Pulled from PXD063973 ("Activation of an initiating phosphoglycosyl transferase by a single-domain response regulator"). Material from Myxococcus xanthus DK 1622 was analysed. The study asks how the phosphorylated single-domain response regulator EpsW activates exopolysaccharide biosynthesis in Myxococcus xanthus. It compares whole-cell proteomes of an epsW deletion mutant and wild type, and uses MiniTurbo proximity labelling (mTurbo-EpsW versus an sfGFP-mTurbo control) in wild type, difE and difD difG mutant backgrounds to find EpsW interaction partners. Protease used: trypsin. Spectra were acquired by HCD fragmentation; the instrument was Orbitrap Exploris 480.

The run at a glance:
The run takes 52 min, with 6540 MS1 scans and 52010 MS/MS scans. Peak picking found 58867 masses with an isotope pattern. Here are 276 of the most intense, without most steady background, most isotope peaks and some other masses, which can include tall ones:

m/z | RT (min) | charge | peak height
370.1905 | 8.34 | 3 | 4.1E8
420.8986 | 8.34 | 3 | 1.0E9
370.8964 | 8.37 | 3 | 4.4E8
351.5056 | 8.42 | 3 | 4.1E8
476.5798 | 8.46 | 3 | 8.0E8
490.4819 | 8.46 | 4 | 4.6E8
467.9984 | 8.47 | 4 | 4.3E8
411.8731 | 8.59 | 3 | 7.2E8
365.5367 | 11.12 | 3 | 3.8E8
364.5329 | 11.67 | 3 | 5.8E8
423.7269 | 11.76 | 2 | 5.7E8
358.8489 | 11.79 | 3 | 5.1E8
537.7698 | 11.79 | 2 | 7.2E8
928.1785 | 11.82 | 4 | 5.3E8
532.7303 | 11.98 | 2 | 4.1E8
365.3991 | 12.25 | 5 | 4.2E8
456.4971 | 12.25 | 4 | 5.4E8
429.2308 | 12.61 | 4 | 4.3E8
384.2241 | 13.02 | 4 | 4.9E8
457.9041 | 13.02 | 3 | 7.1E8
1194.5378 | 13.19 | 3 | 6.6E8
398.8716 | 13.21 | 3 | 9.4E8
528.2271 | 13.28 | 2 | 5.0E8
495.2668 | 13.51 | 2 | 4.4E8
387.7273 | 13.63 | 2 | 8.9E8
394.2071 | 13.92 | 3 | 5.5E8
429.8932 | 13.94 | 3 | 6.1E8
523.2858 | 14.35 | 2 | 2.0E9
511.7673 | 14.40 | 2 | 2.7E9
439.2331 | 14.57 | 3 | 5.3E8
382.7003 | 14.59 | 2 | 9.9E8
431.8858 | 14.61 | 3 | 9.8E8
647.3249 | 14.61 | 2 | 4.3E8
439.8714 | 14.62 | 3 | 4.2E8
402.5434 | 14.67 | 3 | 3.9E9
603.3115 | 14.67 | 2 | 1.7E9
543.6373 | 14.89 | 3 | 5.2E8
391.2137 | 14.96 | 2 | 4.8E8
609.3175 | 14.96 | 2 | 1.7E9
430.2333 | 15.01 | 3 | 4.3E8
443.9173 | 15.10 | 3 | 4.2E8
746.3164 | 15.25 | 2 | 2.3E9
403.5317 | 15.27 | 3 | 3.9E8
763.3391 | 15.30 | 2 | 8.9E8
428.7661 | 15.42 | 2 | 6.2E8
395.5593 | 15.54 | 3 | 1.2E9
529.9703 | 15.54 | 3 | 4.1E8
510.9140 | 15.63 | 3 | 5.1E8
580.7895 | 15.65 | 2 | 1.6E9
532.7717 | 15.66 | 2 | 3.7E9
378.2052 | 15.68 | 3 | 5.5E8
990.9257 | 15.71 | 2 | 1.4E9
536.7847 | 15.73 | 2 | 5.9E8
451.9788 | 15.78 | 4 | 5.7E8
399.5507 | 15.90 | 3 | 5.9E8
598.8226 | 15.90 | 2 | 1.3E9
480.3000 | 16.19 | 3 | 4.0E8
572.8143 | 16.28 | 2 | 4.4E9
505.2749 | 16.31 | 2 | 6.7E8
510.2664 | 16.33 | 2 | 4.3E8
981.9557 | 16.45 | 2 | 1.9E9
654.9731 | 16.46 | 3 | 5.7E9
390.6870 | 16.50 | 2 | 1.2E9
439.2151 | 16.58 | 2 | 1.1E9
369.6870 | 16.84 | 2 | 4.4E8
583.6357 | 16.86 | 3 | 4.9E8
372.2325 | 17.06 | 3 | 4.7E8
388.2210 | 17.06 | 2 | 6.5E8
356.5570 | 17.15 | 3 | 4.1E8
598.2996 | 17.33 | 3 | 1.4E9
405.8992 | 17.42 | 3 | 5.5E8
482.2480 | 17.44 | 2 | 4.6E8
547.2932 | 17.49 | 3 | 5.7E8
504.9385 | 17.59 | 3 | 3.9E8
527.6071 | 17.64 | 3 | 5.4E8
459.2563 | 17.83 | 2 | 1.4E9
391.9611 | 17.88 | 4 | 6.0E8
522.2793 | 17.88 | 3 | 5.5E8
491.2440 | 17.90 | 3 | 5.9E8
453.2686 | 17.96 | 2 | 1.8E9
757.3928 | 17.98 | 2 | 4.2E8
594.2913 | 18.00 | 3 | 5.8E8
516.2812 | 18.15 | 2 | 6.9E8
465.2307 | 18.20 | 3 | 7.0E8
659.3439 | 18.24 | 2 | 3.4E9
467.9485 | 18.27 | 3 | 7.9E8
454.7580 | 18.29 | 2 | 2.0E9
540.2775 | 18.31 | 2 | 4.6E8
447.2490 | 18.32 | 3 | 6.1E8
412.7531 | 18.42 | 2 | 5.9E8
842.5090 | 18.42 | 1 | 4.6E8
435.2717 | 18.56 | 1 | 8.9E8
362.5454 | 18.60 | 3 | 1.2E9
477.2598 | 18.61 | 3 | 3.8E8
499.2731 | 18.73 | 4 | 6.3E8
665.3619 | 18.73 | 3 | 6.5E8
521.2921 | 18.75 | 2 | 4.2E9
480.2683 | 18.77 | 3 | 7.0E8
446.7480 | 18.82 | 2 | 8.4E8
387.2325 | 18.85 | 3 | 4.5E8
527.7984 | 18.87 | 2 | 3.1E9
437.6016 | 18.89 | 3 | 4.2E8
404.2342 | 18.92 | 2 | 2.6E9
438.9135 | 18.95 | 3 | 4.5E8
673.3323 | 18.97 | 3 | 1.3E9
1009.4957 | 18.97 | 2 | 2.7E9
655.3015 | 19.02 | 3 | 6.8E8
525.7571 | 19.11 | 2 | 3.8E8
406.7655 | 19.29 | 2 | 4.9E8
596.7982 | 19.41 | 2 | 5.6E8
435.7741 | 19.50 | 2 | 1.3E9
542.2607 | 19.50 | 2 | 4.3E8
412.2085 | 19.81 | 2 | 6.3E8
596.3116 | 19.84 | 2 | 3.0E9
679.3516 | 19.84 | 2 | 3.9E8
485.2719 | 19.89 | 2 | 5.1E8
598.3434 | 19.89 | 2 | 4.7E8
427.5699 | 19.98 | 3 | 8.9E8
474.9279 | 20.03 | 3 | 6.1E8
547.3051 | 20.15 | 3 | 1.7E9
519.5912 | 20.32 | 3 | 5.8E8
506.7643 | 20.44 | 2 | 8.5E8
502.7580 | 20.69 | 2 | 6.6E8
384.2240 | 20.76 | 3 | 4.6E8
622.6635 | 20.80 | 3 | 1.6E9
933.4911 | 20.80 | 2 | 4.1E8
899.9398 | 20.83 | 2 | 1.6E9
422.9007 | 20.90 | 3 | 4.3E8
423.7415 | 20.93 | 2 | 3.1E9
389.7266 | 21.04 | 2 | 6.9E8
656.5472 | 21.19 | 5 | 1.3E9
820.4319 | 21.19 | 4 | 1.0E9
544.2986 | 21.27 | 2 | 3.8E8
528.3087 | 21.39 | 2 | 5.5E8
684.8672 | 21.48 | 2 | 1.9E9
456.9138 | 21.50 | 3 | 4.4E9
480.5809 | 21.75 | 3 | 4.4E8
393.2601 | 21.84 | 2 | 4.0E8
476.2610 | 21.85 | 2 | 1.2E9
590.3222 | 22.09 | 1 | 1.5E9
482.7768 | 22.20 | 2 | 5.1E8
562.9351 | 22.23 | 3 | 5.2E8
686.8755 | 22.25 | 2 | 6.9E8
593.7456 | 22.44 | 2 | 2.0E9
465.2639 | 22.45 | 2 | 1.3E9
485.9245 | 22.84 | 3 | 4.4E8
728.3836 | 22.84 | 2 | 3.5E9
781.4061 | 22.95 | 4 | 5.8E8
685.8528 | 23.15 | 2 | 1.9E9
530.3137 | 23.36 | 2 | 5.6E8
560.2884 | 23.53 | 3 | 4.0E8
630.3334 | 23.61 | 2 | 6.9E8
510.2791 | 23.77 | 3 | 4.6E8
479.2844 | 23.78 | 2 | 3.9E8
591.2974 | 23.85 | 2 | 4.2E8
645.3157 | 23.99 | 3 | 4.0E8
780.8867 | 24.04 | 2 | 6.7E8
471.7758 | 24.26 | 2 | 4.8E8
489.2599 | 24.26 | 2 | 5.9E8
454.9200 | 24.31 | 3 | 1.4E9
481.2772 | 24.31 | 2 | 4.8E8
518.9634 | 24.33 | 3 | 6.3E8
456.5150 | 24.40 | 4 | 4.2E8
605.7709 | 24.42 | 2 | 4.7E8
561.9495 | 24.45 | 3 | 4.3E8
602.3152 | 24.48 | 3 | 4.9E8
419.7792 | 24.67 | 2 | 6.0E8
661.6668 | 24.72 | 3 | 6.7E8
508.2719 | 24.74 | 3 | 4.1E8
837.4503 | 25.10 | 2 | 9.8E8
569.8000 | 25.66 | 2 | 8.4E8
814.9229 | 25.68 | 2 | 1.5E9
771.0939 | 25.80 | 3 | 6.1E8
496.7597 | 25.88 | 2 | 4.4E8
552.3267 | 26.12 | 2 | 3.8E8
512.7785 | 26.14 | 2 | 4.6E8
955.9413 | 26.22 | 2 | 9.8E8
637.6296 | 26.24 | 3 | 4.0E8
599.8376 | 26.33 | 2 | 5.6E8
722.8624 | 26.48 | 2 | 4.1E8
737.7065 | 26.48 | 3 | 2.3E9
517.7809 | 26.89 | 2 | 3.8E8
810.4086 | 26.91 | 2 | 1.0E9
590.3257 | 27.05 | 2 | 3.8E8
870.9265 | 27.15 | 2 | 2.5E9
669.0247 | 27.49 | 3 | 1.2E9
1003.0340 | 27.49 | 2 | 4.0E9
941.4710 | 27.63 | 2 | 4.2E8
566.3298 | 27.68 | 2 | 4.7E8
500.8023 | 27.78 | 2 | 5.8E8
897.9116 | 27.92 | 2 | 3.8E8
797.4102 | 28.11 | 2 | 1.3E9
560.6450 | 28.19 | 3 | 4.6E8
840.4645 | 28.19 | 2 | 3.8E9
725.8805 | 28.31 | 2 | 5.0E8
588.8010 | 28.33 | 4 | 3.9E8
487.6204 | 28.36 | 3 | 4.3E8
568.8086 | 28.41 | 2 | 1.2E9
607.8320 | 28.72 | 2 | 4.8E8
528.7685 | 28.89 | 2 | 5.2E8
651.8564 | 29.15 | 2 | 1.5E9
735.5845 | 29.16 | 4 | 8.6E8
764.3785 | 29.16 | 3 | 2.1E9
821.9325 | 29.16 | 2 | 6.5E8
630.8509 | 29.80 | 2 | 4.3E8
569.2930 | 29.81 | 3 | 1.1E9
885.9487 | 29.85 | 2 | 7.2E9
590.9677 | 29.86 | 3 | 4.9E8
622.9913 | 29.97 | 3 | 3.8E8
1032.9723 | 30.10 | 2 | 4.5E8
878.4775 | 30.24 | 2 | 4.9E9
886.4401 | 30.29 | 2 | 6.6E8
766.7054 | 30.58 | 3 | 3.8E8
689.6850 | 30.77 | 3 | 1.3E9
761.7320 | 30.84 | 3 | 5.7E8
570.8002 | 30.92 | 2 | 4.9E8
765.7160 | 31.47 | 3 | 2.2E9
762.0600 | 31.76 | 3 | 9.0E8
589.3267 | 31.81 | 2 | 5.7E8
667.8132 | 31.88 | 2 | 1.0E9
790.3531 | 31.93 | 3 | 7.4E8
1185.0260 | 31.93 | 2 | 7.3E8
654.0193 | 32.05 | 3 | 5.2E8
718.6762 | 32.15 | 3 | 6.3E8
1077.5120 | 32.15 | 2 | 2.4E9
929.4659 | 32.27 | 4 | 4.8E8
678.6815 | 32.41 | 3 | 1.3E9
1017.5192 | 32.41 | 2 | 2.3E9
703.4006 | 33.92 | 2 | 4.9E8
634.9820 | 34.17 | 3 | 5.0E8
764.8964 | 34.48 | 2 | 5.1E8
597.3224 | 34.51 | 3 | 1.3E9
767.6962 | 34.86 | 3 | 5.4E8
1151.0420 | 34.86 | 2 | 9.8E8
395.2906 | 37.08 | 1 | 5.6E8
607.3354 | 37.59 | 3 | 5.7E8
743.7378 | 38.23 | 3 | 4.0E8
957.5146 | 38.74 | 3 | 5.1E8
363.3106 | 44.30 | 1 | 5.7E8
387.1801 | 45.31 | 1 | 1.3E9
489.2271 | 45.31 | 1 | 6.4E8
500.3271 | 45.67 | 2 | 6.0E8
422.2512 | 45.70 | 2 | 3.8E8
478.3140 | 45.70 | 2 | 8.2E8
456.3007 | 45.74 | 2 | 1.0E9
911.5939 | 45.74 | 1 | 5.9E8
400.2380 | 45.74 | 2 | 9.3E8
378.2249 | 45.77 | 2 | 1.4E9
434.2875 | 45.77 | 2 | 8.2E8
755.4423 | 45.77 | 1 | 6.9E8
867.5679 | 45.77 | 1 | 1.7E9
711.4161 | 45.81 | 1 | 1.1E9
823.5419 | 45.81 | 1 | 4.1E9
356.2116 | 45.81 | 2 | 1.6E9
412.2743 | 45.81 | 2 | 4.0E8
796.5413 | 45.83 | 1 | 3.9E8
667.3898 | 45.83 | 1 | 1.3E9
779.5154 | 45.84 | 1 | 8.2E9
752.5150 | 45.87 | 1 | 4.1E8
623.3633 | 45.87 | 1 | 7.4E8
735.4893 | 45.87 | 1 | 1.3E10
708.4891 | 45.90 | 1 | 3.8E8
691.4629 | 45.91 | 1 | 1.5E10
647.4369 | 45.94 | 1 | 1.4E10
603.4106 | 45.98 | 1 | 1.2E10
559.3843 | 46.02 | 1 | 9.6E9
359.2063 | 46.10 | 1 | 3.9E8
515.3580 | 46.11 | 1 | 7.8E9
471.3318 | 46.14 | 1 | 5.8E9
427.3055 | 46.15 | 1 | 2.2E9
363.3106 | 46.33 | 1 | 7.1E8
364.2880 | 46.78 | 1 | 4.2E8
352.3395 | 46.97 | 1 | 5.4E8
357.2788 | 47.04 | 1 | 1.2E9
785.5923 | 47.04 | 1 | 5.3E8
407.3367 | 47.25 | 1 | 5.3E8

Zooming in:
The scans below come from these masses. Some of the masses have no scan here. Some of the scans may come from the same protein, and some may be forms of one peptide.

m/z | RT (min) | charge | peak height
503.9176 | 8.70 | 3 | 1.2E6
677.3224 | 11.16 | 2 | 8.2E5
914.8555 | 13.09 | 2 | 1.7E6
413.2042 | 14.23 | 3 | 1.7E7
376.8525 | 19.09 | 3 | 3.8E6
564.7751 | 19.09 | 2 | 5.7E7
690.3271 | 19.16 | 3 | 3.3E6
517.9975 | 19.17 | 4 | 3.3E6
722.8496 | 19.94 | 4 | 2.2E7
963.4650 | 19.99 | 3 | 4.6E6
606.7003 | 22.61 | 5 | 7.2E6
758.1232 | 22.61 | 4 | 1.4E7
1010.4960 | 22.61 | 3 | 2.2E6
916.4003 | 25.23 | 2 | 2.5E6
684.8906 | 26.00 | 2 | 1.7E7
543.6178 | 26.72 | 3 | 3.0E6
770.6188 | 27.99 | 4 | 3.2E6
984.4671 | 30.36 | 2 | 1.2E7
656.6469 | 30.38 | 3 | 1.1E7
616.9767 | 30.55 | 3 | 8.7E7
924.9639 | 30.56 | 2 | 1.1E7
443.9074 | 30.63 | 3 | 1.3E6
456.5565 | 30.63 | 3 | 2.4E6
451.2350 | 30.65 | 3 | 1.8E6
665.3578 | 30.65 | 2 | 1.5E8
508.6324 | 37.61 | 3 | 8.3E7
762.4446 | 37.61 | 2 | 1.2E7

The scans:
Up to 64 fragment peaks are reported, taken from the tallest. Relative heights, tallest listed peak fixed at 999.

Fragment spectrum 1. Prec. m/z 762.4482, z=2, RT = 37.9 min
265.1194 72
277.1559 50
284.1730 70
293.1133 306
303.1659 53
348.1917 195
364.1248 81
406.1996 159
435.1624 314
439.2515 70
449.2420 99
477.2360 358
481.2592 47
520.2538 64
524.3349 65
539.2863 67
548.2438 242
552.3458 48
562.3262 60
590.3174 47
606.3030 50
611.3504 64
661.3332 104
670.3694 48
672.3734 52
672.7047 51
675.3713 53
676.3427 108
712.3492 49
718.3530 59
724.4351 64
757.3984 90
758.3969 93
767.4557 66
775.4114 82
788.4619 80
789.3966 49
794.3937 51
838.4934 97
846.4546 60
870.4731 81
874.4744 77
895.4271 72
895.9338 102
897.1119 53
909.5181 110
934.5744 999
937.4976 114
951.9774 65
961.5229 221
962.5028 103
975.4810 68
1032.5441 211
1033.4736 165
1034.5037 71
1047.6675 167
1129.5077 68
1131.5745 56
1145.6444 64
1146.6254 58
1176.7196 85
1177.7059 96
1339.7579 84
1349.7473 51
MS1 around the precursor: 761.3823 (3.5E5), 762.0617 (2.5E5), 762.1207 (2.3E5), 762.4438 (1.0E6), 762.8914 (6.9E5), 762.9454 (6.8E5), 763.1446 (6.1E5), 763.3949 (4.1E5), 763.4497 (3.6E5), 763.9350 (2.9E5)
Marked peaks: 284.1730: y2 +HK; 611.3504: y5 +DLV; 724.4351: y6 +L; 934.5744: y8 +PL; 1047.6675: y9 +L; 524.3349: y9++; 1176.7196: y10 +E; 1339.7579: y11 +Y; 348.1917: b3 +ALY; 477.2360: b4 +E; 590.3174: b5 +L; 449.2420: a4; 562.3262: a5; 406.1996: int(LYE)
Peptide: ALYELPLLDLVHK (confidence 99%)

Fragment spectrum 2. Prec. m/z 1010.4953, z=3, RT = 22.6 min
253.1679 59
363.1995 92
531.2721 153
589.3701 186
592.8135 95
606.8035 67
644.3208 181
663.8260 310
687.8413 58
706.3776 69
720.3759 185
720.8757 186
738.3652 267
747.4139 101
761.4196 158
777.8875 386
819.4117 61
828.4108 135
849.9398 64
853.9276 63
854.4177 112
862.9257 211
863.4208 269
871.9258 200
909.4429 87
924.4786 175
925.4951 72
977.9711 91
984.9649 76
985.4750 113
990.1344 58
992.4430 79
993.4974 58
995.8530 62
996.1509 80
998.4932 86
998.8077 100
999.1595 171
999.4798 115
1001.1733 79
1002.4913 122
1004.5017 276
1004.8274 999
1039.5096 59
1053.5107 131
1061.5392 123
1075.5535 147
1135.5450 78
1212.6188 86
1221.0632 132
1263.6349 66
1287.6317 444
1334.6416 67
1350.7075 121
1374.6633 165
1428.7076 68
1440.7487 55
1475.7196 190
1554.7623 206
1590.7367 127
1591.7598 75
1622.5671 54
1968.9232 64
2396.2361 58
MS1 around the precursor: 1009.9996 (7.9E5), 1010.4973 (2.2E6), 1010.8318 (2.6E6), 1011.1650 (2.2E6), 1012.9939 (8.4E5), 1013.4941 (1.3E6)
Marked peaks: 363.1995: y3 +STR; 589.3701: y5 +II; 761.4196: y7 +GD; 924.4786: y8 +Y; 1061.5392: y9 +H; 531.2721: y9++; 1287.6317: y11 +PE; 644.3208: y11++; 1374.6633: y12 +S; 687.8413: y12++; 1475.7196: y13 +T; 738.3652: y13++; 1590.7367: y14 +D; 909.4429: y16++ +NL; 977.9711: y17++ +H; 1075.5535: b10; 1212.6188: b11 +H; 606.8035: b11++; 663.8260: b12++ +N; 720.3759: b13++ +L; 1554.7623: b14 +D; 777.8875: b14++; 828.4108: b15++ +T; 871.9258: b16++ +S; 1968.9232: b18 +PE; 984.9649: b18++; 1053.5107: b19++ +H; 1221.0632: b22++ +YGD; 253.1679: b2-NH3; 819.4117: b15-H2O++; 862.9257: b16-H2O++; 863.4208: b16-NH3++; 1004.5017: precursor-H2O+++; 1004.8274: precursor-NH3+++; 720.8757: b13++ M+1; 985.4750: b18++ M+1
Peptide: LREAGLSAYNHNLDTSPEHYGDIISTR (confidence 90%)

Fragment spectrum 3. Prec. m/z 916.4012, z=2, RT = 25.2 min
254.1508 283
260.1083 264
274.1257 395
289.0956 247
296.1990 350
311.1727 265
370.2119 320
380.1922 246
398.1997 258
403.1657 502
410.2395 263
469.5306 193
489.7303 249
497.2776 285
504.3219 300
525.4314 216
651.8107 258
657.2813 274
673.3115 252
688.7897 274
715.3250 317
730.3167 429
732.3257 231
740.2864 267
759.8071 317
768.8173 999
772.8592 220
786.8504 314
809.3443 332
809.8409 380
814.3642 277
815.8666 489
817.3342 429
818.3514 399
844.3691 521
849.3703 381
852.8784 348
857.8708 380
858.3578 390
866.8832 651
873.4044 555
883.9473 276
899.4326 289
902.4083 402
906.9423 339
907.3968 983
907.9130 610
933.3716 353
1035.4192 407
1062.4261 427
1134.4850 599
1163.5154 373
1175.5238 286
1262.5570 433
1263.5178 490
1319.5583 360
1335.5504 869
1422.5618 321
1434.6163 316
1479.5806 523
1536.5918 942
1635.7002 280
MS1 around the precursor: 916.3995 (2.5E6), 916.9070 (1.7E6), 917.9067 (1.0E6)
Marked peaks: nothing assigned
Peptide: no reliable match

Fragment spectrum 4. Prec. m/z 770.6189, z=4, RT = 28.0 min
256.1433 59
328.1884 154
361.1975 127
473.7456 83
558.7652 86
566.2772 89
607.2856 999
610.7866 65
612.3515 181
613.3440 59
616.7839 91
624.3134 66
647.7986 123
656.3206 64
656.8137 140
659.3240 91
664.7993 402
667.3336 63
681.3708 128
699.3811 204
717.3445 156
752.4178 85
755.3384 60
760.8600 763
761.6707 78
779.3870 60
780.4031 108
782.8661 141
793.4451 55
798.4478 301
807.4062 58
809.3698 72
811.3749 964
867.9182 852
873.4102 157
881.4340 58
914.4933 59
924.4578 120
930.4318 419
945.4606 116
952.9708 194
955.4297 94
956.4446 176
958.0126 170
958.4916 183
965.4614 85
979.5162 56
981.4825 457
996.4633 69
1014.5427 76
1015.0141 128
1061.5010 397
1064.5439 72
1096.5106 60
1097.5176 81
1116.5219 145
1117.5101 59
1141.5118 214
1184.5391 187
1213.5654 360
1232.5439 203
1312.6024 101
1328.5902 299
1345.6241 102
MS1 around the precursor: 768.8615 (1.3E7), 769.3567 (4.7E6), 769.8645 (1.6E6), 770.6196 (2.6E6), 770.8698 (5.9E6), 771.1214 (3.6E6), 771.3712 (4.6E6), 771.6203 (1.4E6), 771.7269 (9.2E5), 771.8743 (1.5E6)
Marked peaks: 473.7456: y7++; 624.3134: y10++ +SVD; 717.3445: y12++ +GE; 782.8661: y13++ +M; 811.3749: y14++ +G; 867.9182: y15++ +I; 924.4578: y16++ +I; 952.9708: y17++ +G; 981.4825: y18++ +G; 1141.5118: y20++ +C[Carbamidomethyl]C[Carbamidomethyl]; 612.3515: b6; 699.3811: b7 +S; 798.4478: b8 +V; 1232.5439: b12; 616.7839: b12++; 1345.6241: b13 +I; 681.3708: b7-H2O
Peptide: VRDAGISVC[Carbamidomethyl]C[Carbamidomethyl]GGIIGMGESVDDRC[Carbamidomethyl]NLLR (confidence 99%)

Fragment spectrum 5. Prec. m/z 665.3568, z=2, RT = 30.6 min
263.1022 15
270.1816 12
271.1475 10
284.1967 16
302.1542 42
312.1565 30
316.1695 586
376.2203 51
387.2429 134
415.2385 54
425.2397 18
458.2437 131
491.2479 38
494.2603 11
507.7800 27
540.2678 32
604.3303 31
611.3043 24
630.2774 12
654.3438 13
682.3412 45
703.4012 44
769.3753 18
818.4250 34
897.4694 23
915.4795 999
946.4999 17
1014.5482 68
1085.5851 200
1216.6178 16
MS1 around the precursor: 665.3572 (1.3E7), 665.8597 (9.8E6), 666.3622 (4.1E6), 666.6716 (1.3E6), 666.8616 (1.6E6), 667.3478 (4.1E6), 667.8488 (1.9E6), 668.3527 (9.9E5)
Marked peaks: 376.2203: y4; 491.2479: y5 +D; 604.3303: y6 +L; 703.4012: y7 +V; 818.4250: y8 +D; 915.4795: y9 +P; 458.2437: y9++; 1014.5482: y10 +V; 507.7800: y10++; 1085.5851: y11 +A; 1216.6178: y12 +M; 316.1695: b3 +LMA; 415.2385: b4 +V; 897.4694: y9-H2O; 387.2429: a4; 302.1542: int(MAV); 312.1565: int(VPD); 425.2397: int(PDVL); 540.2678: int(PDVLD); 611.3043: int(PDVLDA)
Peptide: LMAVPDVLDAASK (confidence 99%)

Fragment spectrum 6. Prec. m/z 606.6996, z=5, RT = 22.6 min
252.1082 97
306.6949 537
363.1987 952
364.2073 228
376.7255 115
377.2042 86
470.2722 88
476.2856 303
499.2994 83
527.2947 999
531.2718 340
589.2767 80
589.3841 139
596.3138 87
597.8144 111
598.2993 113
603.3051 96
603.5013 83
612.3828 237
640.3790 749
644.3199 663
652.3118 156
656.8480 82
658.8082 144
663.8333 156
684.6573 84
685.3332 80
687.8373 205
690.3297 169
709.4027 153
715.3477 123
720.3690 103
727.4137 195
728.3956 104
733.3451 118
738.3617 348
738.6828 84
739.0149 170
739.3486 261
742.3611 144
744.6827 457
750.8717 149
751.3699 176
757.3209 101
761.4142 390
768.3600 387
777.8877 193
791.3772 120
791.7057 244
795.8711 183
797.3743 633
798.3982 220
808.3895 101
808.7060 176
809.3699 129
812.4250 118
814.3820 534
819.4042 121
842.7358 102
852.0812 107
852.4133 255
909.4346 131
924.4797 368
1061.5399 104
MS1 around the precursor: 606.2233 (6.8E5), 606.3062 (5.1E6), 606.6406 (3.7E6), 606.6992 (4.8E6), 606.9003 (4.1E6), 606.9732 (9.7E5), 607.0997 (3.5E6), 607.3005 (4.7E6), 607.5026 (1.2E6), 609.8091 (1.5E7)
Same neutral mass as scan 2, in a different charge state and at about the same time. The peaks in common include scan 2's y7, y8, y9, y9++, y11++, y12++, y13++ and y16++.
Marked peaks: 363.1987: y3 +STR; 476.2856: y4 +I; 761.4142: y7 +GDI; 924.4797: y8 +Y; 1061.5399: y9 +H; 531.2718: y9++; 644.3199: y11++ +PE; 687.8373: y12++ +S; 738.3617: y13++ +T; 795.8711: y14++ +D; 852.4133: y15++ +L; 909.4346: y16++ +N; 652.3118: y17+++ +H; 690.3297: y18+++ +N; 744.6827: y19+++ +Y; 768.3600: y20+++ +A; 797.3743: y21+++ +S; 470.2722: b4; 527.2947: b5 +G; 640.3790: b6 +L; 727.4137: b7 +S; 364.2073: b7++; 663.8333: b12++; 720.3690: b13++ +L; 777.8877: b14++ +D; 814.3820: b22+++; 852.0812: b23+++ +I; 709.4027: b7-H2O; 598.2993: b11-NH3++; 819.4042: b15-H2O++; 499.2994: a5; 612.3828: a6; 252.1082: int(NH)
Peptide: LREAGLSAYNHNLDTSPEHYGDIISTR (confidence 99%)

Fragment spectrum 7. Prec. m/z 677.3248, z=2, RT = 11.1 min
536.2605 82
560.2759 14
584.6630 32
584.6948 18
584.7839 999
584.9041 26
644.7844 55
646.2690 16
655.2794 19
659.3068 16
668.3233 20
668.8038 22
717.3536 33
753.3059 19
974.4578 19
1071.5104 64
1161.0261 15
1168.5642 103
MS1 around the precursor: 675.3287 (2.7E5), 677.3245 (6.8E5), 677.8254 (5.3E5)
Marked peaks: 717.3536: y6; 974.4578: y8 +QE; 1071.5104: y9 +P; 536.2605: y9++; 1168.5642: y10 +P; 584.7839: y10++; 668.3233: precursor-H2O++
Peptide: GQPPQEGEDLQR (confidence 90%)

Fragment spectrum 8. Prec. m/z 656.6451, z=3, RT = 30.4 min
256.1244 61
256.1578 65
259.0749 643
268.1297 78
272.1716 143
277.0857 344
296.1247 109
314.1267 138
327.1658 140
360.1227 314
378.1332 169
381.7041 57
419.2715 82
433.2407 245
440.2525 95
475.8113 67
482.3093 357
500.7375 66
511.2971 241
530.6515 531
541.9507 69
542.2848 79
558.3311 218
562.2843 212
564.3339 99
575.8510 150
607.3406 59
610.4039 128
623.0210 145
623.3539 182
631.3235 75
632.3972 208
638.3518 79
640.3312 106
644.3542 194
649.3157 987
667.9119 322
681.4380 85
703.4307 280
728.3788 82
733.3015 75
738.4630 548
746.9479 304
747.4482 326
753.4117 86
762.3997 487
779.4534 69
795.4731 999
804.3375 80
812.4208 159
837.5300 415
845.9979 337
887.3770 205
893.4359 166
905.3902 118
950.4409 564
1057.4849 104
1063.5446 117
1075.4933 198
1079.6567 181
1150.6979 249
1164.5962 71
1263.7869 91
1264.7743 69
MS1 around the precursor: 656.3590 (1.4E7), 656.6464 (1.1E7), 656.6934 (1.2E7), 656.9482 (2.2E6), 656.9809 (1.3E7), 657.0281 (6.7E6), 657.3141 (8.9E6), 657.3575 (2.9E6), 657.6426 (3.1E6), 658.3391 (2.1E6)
Marked peaks: 433.2407: y4; 562.2843: y5 +E; 649.3157: y6 +S; 762.3997: y7 +L; 381.7041: y7++; 893.4359: y8 +M; 1063.5446: y10 +LG; 1164.5962: y11 +T; 733.3015: b7; 804.3375: b8 +A; 905.3902: b9 +T; 1075.4933: b11 +LG; 887.3770: b9-H2O; 1057.4849: b11-H2O
Peptide: ALGMEAC[Carbamidomethyl]ATLGMLSESQAK (confidence 90%)
Probably co-isolated: EM[Oxidation]TPSAALAEIVGAKPLPR (3+, m/z 656.36): 272.1716: y2; 277.0857: b2; 378.1332: b3; 482.3093: y4; 610.4039: y5; 681.4380: y6; 738.4630: y7; 837.5300: y8; 1079.6567: y10; 1150.6979: y11; 1263.7869: y12

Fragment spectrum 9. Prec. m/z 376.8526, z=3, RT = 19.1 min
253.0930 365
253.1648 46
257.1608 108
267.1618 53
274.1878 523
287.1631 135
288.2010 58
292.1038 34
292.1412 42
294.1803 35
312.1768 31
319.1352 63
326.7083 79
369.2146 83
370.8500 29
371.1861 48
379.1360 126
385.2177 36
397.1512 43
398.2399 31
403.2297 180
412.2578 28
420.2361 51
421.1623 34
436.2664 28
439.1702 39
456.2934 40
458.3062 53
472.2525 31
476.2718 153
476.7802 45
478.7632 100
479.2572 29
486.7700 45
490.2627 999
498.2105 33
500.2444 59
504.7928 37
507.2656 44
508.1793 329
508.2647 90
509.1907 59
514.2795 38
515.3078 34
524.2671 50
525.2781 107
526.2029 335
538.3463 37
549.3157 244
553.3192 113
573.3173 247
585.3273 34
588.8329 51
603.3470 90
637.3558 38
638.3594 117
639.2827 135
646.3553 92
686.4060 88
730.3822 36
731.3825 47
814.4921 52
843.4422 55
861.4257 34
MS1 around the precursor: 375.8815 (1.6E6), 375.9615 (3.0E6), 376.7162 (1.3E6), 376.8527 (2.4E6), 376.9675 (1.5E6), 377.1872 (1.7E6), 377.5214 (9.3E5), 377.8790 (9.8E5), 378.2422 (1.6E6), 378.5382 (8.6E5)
Marked peaks: 274.1878: y2 +VR; 403.2297: y3 +E; 490.2627: y4 +S; 603.3470: y5 +L; 253.0930: b2 +HD; 439.1702: b3 +W; 526.2029: b4 +S; 639.2827: b5 +L; 257.1608: y2-NH3; 385.2177: y3-H2O; 472.2525: y4-H2O; 585.3273: y5-H2O; 421.1623: b3-H2O; 498.2105: a4; 370.8500: precursor-H2O+++
Peptide: HDWSLSEVR (confidence 99%)

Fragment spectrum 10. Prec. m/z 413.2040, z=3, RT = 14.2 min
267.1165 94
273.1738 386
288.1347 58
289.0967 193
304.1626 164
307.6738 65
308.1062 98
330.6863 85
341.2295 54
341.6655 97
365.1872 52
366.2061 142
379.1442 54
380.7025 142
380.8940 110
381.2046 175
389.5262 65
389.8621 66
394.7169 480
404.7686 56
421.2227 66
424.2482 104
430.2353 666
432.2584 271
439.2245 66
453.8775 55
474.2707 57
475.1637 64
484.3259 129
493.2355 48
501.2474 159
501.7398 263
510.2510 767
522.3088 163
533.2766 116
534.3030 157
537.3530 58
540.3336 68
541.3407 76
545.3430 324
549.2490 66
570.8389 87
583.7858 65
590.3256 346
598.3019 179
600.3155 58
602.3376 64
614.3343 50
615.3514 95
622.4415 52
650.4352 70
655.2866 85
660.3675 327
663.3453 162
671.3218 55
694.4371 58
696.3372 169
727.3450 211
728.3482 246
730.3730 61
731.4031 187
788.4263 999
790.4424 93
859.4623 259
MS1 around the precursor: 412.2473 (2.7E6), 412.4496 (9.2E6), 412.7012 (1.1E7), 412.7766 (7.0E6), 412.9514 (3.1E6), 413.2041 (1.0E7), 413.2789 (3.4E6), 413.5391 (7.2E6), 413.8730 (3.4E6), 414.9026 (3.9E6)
Marked peaks: 304.1626: y2 +ER; 432.2584: y3 +K; 545.3430: y4 +L; 273.1738: y4++; 660.3675: y5 +D; 330.6863: y5++; 731.4031: y6 +A; 366.2061: y6++; 788.4263: y7 +G; 394.7169: y7++; 859.4623: y8 +A; 430.2353: y8++; 510.2510: y9++ +C[Carbamidomethyl]; 583.7858: y10++ +F; 389.5262: y10+++; 379.1442: b3 +AFC[Carbamidomethyl]; 501.2474: y9-H2O++; 501.7398: y9-NH3++; 289.0967: int(C[Carbamidomethyl]AG); 308.1062: int(FC[Carbamidomethyl]); 389.8621: y10+++ M+1
Peptide: AFC[Carbamidomethyl]AGADLKER (confidence 99%)

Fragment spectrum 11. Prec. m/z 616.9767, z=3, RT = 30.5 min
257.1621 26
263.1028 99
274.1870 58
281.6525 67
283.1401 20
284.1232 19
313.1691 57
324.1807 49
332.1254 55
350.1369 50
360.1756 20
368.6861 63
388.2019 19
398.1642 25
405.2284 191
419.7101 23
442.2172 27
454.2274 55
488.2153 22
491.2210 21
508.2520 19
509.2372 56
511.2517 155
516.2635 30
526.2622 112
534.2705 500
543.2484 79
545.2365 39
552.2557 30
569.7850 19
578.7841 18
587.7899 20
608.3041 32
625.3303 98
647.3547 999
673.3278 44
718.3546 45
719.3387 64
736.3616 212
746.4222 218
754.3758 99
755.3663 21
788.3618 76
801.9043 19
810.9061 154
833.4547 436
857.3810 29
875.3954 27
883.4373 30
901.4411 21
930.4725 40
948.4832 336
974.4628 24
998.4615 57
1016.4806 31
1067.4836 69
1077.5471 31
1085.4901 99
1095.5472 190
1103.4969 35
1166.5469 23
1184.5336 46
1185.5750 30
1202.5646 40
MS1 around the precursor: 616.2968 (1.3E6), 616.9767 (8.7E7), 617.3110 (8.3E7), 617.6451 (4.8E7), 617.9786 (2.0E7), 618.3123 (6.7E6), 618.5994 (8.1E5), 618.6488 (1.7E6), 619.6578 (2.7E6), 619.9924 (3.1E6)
Marked peaks: 274.1870: y2 +VR; 405.2284: y3 +M; 534.2705: y4 +E; 647.3547: y5 +L; 324.1807: y5++; 746.4222: y6 +V; 833.4547: y7 +S; 948.4832: y8 +D; 1095.5472: y9 +F; 810.9061: y14++; 754.3758: b7; 901.4411: b8 +F; 1103.4969: b10 +DS; 552.2557: b10++; 1202.5646: b11 +V; 257.1621: y2-NH3; 388.2019: y3-NH3; 516.2635: y4-H2O; 930.4725: y8-H2O; 1077.5471: y9-H2O; 801.9043: y14-H2O++; 454.2274: b4-H2O; 511.2517: b5-H2O; 608.3041: b6-H2O; 736.3616: b7-H2O; 368.6861: b7-H2O++; 883.4373: b8-H2O; 442.2172: b8-H2O++; 998.4615: b9-H2O; 1085.4901: b10-H2O; 543.2484: b10-H2O++; 263.1028: int(FD); 283.1401: int(GPQ); 332.1254: int(FDS-H2O); 350.1369: int(FDS); 398.1642: int(DGPQ); 488.2153: int(PQFD)
Peptide: EVKDGPQFDSVLEMVR (confidence 99%)

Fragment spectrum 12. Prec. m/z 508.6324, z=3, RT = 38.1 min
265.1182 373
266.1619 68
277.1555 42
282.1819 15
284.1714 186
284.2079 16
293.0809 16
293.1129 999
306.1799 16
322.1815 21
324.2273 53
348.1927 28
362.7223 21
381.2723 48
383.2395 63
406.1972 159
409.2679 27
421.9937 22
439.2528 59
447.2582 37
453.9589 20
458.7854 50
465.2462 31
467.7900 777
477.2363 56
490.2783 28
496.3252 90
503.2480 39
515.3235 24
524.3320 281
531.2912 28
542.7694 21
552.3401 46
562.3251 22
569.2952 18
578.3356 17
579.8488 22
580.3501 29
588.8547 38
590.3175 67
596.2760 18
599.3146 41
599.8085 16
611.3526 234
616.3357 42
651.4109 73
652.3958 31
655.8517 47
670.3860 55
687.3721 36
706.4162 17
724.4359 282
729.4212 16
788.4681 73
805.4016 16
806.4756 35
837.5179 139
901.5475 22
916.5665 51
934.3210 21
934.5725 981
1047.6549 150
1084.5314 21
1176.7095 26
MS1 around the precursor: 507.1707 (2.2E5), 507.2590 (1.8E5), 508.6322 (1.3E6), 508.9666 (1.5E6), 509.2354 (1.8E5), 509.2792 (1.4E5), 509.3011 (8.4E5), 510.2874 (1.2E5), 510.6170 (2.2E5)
The same neutral mass as scan 1, at another charge and at about the same time. Shared peaks include scan 1's b5, y2, y5, y6, y8, y9, y9++ and y10.
Marked peaks: 284.1714: y2 +HK; 383.2395: y3 +V; 496.3252: y4 +L; 611.3526: y5 +D; 306.1799: y5++; 724.4359: y6 +L; 362.7223: y6++; 837.5179: y7 +L; 934.5725: y8 +P; 467.7900: y8++; 1047.6549: y9 +L; 524.3320: y9++; 1176.7095: y10 +E; 588.8547: y10++; 670.3860: y11++ +Y; 447.2582: y11+++; 348.1927: b3 +ALY; 477.2363: b4 +E; 590.3175: b5 +L; 687.3721: b6 +P; 266.1619: y2-H2O; 916.5665: y8-H2O; 458.7854: y8-H2O++; 515.3235: y9-H2O++; 579.8488: y10-H2O++; 562.3251: a5; 265.1182: int(YE-CO); 277.1555: int(LY); 293.1129: int(YE); 324.2273: int(LPL); 406.1972: int(LYE); 439.2528: int(PLLD); 465.2462: int(DLVH); 503.2480: int(YELP); 552.3401: int(PLLDL); 651.4109: int(PLLDLV); 580.3501: y10-H2O++ M+1
Peptide: ALYELPLLDLVHK (confidence 99%)

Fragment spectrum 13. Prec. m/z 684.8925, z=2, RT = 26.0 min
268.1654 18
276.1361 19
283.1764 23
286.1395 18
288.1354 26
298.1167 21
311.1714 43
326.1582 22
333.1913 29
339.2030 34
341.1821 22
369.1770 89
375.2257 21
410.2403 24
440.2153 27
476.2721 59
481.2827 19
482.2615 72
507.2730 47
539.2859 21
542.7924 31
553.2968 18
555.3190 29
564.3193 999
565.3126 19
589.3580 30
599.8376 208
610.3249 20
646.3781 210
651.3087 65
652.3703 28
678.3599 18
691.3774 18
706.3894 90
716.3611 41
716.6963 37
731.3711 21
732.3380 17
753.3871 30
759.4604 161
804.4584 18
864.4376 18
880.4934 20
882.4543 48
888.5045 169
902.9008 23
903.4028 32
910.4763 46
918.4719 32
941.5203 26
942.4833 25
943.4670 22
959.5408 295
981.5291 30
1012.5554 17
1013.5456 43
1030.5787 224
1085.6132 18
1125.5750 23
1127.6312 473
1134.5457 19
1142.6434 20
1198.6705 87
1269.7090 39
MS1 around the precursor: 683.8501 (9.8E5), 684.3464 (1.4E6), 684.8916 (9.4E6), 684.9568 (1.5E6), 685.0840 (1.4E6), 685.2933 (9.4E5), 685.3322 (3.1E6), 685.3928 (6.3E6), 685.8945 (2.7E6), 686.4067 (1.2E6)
Marked peaks: 375.2257: y3 +EVK; 476.2721: y4 +T; 589.3580: y5 +L; 646.3781: y6 +G; 759.4604: y7 +L; 888.5045: y8 +E; 959.5408: y9 +A; 1030.5787: y10 +A; 1127.6312: y11 +P; 564.3193: y11++; 1198.6705: y12 +A; 599.8376: y12++; 1269.7090: y13 +A; 339.2030: b4; 410.2403: b5 +A; 481.2827: b6 +A; 610.3249: b7 +E; 1013.5456: y10-NH3; 555.3190: y11-H2O++; 311.1714: int(AAPA); 369.1770: int(PAAE); 482.2615: int(PAAEL); 539.2859: int(PAAELG)
Peptide: VAAPAAELGLTEVK (confidence 99%)

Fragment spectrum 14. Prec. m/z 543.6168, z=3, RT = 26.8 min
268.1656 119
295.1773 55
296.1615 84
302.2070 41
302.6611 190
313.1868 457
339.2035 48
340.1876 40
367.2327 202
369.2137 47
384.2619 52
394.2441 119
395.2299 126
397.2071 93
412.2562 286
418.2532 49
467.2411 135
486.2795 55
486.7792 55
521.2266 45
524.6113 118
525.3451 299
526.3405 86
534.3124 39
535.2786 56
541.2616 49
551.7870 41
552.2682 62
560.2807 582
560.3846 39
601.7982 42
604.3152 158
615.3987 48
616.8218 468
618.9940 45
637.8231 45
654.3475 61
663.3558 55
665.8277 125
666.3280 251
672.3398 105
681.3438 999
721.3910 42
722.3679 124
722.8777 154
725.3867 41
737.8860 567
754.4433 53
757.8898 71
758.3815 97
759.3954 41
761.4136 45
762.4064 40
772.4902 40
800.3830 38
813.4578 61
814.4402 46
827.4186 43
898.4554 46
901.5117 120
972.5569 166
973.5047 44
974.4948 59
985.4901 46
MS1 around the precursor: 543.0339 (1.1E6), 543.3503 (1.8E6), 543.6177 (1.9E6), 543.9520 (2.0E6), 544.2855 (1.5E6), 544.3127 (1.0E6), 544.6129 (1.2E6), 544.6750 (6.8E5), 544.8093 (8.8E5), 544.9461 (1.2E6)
Marked peaks: 418.2532: y3 +SRR; 604.3152: y5 +GE; 302.6611: y5++; 467.2411: y8++ +TID; 560.2807: y9++ +W; 616.8218: y10++ +I; 681.3438: y11++ +E; 737.8860: y12++ +I; 524.6113: y13+++ +P; 268.1656: b3 +GPI; 397.2071: b4 +E; 672.3398: y11-H2O++; 369.2137: a4; 340.1876: int(PIE)
Peptide: GPIEIWTIDGESRR (confidence 99%)

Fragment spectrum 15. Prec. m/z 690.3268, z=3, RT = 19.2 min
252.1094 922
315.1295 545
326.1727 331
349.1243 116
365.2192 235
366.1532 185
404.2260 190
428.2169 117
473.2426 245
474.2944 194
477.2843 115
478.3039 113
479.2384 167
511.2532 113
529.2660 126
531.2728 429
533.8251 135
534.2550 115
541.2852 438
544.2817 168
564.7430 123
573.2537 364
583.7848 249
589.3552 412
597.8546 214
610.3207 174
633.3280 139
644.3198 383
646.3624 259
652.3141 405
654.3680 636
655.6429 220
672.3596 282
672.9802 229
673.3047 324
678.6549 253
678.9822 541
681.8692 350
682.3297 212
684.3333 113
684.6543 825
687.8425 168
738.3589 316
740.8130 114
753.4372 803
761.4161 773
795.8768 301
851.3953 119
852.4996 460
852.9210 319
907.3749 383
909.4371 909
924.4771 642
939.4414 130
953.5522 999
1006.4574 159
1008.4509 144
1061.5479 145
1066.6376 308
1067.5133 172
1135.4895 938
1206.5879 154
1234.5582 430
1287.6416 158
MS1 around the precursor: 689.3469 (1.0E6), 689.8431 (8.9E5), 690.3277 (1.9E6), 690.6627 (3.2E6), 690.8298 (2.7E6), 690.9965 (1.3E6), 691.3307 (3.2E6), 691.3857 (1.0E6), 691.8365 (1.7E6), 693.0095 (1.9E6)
Compared with scan 6, this peptide measures about 960.50 Da lighter. The peaks in common include scan 6's y9, y9++, y11++, y12++, y13++, y14++, y16++ and y17+++.
Marked peaks: 761.4161: y7; 924.4771: y8 +Y; 1061.5479: y9 +H; 531.2728: y9++; 1287.6416: y11 +PE; 644.3198: y11++; 687.8425: y12++ +S; 738.3589: y13++ +T; 795.8768: y14++ +D; 909.4371: y16++ +NL; 652.3141: y17+++ +H; 252.1094: b2 +NH; 366.1532: b3 +N; 479.2384: b4 +L; 1008.4509: b9; 573.2537: b10++ +H; 740.8130: b13++ +YGD; 349.1243: b3-NH3; 564.7430: b10-NH3++; 684.3333: precursor-H2O+++; 684.6543: precursor-NH3+++
Peptide: NHNLDTSPEHYGDIISTR (confidence 99%)

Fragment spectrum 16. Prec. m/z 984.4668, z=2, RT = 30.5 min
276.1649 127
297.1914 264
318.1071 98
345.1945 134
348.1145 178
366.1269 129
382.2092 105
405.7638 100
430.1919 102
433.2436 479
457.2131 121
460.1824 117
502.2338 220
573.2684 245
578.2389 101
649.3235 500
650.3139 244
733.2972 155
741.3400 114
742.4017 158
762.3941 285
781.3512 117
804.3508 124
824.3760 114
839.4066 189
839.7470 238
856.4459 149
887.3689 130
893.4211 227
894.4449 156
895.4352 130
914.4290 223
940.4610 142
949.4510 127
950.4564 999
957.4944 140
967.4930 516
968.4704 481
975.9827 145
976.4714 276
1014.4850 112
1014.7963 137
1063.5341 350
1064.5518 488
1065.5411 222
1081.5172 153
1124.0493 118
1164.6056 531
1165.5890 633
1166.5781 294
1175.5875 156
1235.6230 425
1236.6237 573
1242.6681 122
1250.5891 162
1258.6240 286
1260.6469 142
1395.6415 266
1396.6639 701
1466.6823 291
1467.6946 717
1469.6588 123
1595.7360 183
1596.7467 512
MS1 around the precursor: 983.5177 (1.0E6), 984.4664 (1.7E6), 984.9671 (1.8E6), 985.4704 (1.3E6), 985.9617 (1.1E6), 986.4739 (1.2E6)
The same neutral mass as scan 8, in a different charge state and at about the same time. The peaks in common include scan 8's b7, b8, y4, y6, y7, y10 and y11.
Marked peaks: 433.2436: y4; 649.3235: y6 +SE; 762.3941: y7 +L; 950.4564: y9 +GM; 1063.5341: y10 +L; 1164.6056: y11 +T; 1235.6230: y12 +A; 1395.6415: y13 +C[Carbamidomethyl]; 1466.6823: y14 +A; 1595.7360: y15 +E; 502.2338: b5; 573.2684: b6 +A; 733.2972: b7 +C[Carbamidomethyl]; 804.3508: b8 +A; 887.3689: b9-H2O; 1236.6237: y12 M+1
Peptide: ALGMEAC[Carbamidomethyl]ATLGMLSESQAK (confidence 99%)

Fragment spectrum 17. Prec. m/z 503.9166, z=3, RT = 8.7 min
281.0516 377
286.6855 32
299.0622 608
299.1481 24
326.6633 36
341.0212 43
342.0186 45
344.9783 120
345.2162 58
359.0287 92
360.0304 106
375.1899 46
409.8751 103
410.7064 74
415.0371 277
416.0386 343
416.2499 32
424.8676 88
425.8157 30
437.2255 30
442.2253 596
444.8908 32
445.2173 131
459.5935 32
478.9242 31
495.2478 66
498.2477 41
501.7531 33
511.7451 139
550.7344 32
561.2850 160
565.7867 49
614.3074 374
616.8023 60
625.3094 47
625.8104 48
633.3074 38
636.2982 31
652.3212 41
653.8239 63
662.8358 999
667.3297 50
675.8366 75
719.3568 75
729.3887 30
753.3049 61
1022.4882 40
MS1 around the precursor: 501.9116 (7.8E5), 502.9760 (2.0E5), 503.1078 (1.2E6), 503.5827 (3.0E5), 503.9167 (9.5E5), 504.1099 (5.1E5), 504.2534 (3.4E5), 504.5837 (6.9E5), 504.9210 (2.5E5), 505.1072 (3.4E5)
Marked peaks: 286.6855: y4++; 501.7531: y8++; 565.7867: y9++ +Q; 614.3074: y10++ +P; 409.8751: y10+++; 662.8358: y11++ +P; 442.2253: y11+++; 653.8239: y11-H2O++; 498.2477: precursor-NH3+++
Peptide: GQPPQEGEDLQRR (confidence 99%)

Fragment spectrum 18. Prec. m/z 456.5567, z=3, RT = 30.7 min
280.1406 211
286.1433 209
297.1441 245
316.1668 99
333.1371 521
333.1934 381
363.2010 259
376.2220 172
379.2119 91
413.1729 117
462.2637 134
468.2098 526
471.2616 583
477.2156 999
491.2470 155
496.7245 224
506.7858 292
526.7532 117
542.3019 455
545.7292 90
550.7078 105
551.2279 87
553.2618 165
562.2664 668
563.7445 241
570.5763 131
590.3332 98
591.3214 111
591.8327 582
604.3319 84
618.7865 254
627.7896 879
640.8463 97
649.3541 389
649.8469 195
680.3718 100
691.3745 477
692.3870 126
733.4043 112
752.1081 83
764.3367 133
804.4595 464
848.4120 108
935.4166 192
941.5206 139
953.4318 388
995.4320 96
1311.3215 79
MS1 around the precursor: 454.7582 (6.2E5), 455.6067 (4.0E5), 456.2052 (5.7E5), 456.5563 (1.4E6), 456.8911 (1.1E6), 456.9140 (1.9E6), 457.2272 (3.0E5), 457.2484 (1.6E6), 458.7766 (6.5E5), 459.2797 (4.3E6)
Compared with scan 5, this peptide measures about 37.95 Da heavier. Recurring here: scan 5's b3, y4, y5 and y6. Shifted by that mass, divided by the ion's charge: that scan's y9 to 953.4318, y9++ to 477.2156, y10++ to 526.7532.
Marked peaks: 376.2220: y4; 491.2470: y5 +D; 604.3319: y6 +L; 953.4318: y9 +PD[Cation:Ca]V; 477.2156: y9++; 526.7532: y10++ +V; 562.2664: y11++ +A; 627.7896: y12++ +M; 316.1668: b3 +LMA; 764.3367: b7; 935.4166: y9-H2O; 468.2098: y9-H2O++; 553.2618: y11-H2O++; 618.7865: y12-H2O++
Peptide: LMAVPDVLDAASK and a calcium ion in place of two protons (+37.947 Da), position not fixed by the fragments (confidence 90%)

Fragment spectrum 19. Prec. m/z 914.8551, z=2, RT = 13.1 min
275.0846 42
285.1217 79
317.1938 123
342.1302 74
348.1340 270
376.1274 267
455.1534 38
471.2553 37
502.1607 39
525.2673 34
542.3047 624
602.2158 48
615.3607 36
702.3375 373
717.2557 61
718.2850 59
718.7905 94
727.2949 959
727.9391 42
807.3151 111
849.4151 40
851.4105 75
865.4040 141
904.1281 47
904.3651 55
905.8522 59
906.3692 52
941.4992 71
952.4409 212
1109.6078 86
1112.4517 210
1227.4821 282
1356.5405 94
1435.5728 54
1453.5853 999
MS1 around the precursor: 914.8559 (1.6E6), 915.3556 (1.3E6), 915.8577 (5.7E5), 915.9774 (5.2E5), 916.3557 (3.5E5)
Marked peaks: 317.1938: y3 +AAR; 542.3047: y5 +PQ; 702.3375: y6 +C[Carbamidomethyl]; 865.4040: y7 +Y; 952.4409: y8 +S; 1112.4517: y9 +C[Carbamidomethyl]; 1227.4821: y10 +D; 1356.5405: y11 +E; 1453.5853: y12 +P; 727.2949: y12++; 807.3151: y13++ +C[Carbamidomethyl]; 376.1274: b4; 602.2158: b6 +PE; 717.2557: b7 +D; 1435.5728: y12-H2O; 718.2850: y12-H2O++; 718.7905: y12-NH3++; 348.1340: a4; 905.8522: precursor-H2O++; 342.1302: int(PED); 502.1607: int(C[Carbamidomethyl]PED)
Peptide: TGGC[Carbamidomethyl]PEDC[Carbamidomethyl]SYC[Carbamidomethyl]PQAAR (confidence 99%)

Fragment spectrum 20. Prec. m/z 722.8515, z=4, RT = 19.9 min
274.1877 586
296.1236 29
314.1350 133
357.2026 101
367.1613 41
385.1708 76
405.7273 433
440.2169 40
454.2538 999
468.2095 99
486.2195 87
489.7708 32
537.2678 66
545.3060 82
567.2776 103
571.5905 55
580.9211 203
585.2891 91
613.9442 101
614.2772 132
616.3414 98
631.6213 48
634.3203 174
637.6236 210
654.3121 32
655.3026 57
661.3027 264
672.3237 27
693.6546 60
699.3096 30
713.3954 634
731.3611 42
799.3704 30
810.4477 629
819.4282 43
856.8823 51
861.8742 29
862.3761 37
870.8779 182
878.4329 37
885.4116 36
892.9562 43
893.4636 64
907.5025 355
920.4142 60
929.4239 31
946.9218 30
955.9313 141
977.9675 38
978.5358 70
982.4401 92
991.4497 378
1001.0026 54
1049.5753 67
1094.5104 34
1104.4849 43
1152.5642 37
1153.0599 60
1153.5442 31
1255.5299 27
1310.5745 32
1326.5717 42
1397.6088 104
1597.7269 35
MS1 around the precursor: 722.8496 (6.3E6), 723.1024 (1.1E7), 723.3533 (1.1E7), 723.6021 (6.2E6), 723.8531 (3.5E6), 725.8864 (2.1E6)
Marked peaks: 274.1877: y2 +VR; 545.3060: y5 +GVD; 616.3414: y6 +A; 713.3954: y7 +P; 357.2026: y7++; 810.4477: y8 +P; 405.7273: y8++; 907.5025: y9 +P; 454.2538: y9++; 978.5358: y10 +A; 489.7708: y10++; 1049.5753: y11 +A; 819.4282: y17++; 892.9562: y18++ +F; 1001.0026: y20++ +SE; 1152.5642: y23++ +SSE; 314.1350: b3 +PDT; 385.1708: b4 +A; 486.2195: b5 +T; 585.2891: b6 +V; 672.3237: b7 +S; 870.8779: b17++; 580.9211: b17+++; 920.4142: b18++ +V; 613.9442: b18+++; 955.9313: b19++ +A; 637.6236: b19+++; 991.4497: b20++ +A; 661.3027: b20+++; 693.6546: b21+++ +P; 296.1236: b3-H2O; 367.1613: b4-H2O; 468.2095: b5-H2O; 567.2776: b6-H2O; 654.3121: b7-H2O; 861.8742: b17-H2O++; 946.9218: b19-H2O++; 982.4401: b20-H2O++; 440.2169: int(PAGVD); 537.2678: int(PPAGVD); 614.2772: b18+++ M+1; 862.3761: b17-H2O++ M+1; 893.4636: y18++ M+1; 1153.0599: y23++ M+1
Peptide: PDTATVSSESEFSGHAHVAAPPPAGVDVR (confidence 99%)

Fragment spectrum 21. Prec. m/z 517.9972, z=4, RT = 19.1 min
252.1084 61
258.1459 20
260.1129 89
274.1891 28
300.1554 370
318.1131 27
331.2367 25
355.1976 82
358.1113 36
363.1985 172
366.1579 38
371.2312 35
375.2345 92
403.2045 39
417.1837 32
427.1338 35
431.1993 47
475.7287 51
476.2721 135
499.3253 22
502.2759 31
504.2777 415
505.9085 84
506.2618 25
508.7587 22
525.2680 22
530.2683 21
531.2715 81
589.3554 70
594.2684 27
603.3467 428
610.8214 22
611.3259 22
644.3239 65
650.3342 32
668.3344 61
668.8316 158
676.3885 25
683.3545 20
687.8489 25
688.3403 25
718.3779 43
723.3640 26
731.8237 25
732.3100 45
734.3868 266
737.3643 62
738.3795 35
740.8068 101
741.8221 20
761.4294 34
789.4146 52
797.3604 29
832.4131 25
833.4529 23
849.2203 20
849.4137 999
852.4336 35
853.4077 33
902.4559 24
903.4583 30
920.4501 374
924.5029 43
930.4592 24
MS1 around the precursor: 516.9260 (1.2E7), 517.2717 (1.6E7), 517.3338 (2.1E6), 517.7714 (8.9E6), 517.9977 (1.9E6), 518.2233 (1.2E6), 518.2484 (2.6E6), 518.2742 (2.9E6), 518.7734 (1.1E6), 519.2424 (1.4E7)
The same neutral mass as scan 15, in a different charge state and at about the same time. The peaks in common include scan 15's b2, b3, b13++, y7, y9++, y11++ and y12++.
Marked peaks: 363.1985: y3 +STR; 589.3554: y5 +II; 761.4294: y7 +GD; 531.2715: y9++ +HY; 644.3239: y11++ +PE; 687.8489: y12++ +S; 852.4336: y15++ +LDT; 252.1084: b2 +NH; 366.1579: b3 +N; 594.2684: b5 +LD; 740.8068: b13++; 797.3604: b14++ +I; 431.1993: b8-H2O++; 732.3100: b13-NH3++
Peptide: NHNLDTSPEHYGDIISTR (confidence 80%)

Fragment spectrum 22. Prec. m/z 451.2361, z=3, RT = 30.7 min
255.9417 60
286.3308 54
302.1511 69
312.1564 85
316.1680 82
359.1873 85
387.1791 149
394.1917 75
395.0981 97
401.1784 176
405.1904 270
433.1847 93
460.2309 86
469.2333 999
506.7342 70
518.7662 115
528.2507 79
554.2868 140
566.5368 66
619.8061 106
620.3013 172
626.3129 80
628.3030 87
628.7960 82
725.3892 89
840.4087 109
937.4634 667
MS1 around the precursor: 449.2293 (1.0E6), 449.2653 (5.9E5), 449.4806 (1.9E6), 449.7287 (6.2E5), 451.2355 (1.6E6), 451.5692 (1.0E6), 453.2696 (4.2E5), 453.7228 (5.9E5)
Compared with scan 5, the neutral mass is about 21.99 Da heavier. Recurring here: that scan's b3. Shifted by that mass, divided by the ion's charge: scan 5's y6 to 626.3129, y7 to 725.3892, y8 to 840.4087, y9 to 937.4634, y9++ to 469.2333.
Marked peaks: 626.3129: y6; 725.3892: y7 +V; 840.4087: y8 +D; 937.4634: y9 +P; 469.2333: y9++; 518.7662: y10++ +V; 554.2868: y11++ +A; 619.8061: y12++ +M; 316.1680: b3 +LMA; 460.2309: y9-H2O++; 302.1511: int(MAV); 312.1564: int(VPD)
Peptide: LMAVPDVLDAASK plus a sodium ion in place of a proton (+21.982 Da), site not determined (confidence 90%)

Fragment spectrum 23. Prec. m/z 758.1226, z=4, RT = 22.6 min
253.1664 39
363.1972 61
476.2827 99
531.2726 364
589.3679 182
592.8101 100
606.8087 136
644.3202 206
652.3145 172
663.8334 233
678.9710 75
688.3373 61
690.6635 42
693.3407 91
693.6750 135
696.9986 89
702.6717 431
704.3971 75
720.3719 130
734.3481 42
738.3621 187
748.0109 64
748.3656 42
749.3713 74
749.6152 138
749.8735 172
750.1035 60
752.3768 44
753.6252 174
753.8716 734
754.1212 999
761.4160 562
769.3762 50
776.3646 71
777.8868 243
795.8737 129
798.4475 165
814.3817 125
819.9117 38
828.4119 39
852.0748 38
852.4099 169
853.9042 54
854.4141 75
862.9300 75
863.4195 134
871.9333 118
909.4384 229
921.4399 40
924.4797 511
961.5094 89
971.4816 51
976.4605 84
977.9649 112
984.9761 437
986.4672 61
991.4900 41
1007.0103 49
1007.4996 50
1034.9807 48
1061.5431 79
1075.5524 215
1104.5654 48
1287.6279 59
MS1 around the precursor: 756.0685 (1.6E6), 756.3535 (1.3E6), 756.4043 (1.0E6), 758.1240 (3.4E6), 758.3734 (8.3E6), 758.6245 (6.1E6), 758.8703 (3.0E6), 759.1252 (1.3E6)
The same neutral mass as scan 6, at another charge and at about the same time. Recurring here: that scan's y9, y9++, y11++, y13++, y14++, y15++, y16++ and y17+++.
Marked peaks: 363.1972: y3 +STR; 476.2827: y4 +I; 589.3679: y5 +I; 704.3971: y6 +D; 761.4160: y7 +G; 924.4797: y8 +Y; 1061.5431: y9 +H; 531.2726: y9++; 1287.6279: y11 +PE; 644.3202: y11++; 738.3621: y13++ +TS; 795.8737: y14++ +D; 852.4099: y15++ +L; 909.4384: y16++ +N; 977.9649: y17++ +H; 652.3145: y17+++; 1034.9807: y18++ +N; 798.4475: b8; 961.5094: b9 +Y; 1075.5524: b10 +N; 606.8087: b11++ +H; 663.8334: b12++ +N; 720.3719: b13++ +L; 777.8868: b14++ +D; 828.4119: b15++ +T; 871.9333: b16++ +S; 984.9761: b18++ +PE; 702.6717: b19+++ +H; 814.3817: b22+++ +YGD; 852.0748: b23+++ +I; 253.1664: b2-NH3; 769.3762: b14-NH3++; 862.9300: b16-H2O++; 863.4195: b16-NH3++; 976.4605: b18-NH3++; 753.6252: precursor-H2O++++; 753.8716: precursor-NH3++++; 754.1212: precursor-NH3++++ M+1
Peptide: LREAGLSAYNHNLDTSPEHYGDIISTR (confidence 99%)

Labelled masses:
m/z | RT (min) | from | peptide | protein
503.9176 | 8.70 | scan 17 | GQPPQEGEDLQRR | Glyoxalase family protein (Q1CYA5)
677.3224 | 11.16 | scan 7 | GQPPQEGEDLQR | Glyoxalase family protein (Q1CYA5)
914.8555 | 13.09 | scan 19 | TGGC[Carbamidomethyl]PEDC[Carbamidomethyl]SYC[Carbamidomethyl]PQAAR | bioB
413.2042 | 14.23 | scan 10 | AFC[Carbamidomethyl]AGADLKER | Enoyl-CoA hydratase (A0A7Y4HFJ1)
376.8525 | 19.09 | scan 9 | HDWSLSEVR | bioB
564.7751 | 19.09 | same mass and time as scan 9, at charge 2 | HDWSLSEVR | bioB
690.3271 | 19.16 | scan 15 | NHNLDTSPEHYGDIISTR | bioB
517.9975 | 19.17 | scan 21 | NHNLDTSPEHYGDIISTR (uncertain) | bioB, if the peptide is right
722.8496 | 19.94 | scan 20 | PDTATVSSESEFSGHAHVAAPPPAGVDVR | bioB
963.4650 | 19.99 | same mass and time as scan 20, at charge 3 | PDTATVSSESEFSGHAHVAAPPPAGVDVR | bioB
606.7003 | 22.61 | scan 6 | LREAGLSAYNHNLDTSPEHYGDIISTR | bioB
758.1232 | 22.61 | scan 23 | LREAGLSAYNHNLDTSPEHYGDIISTR | bioB
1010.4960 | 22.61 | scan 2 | LREAGLSAYNHNLDTSPEHYGDIISTR | bioB
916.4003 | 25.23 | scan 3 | not assigned | -
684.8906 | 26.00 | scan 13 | VAAPAAELGLTEVK | Enoyl-CoA hydratase (A0A7Y4HFJ1)
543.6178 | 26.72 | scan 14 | GPIEIWTIDGESRR | Enoyl-CoA hydratase (A0A7Y4HFJ1)
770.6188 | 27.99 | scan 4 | VRDAGISVC[Carbamidomethyl]C[Carbamidomethyl]GGIIGMGESVDDRC[Carbamidomethyl]NLLR | bioB
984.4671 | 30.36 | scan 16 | ALGMEAC[Carbamidomethyl]ATLGMLSESQAK | bioB
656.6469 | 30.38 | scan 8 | ALGMEAC[Carbamidomethyl]ATLGMLSESQAK | bioB
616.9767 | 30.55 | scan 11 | EVKDGPQFDSVLEMVR | bioB
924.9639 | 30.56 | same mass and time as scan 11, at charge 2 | EVKDGPQFDSVLEMVR | bioB
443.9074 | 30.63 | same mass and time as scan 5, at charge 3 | LMAVPDVLDAASK | bioB
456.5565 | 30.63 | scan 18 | LMAVPDVLDAASK and a calcium ion in place of two protons (+37.947 Da), position not fixed by the fragments | bioB
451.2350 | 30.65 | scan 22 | LMAVPDVLDAASK plus a sodium ion in place of a proton (+21.982 Da), site not determined | bioB
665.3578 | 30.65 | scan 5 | LMAVPDVLDAASK | bioB
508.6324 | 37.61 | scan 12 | ALYELPLLDLVHK | bioB
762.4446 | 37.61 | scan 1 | ALYELPLLDLVHK | bioB

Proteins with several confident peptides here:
- Scans 1, 2, 4, 5, 6, 8, 9, 11, 12, 15, 16, 18, 19, 20, 22 and 23: 10 peptides of Biotin synthase (bioB, Q1DCV9). These scans cover residues 2-52, 76-91, 101-113, 130-145, 149-167, 169-195 and 207-234 of its 346 residues. Scan 21 may belong here too.
- Scans 7 and 17: 2 peptides of Glyoxalase family protein (MXAN_6495, Q1CYA5). These scans cover residues 84-96 of its 219 residues.
- Scans 10, 13 and 14: 3 peptides of Enoyl-CoA hydratase (HNV28_13080, A0A7Y4HFJ1). These scans cover residues 10-23, 59-69 and 121-134 of its 258 residues.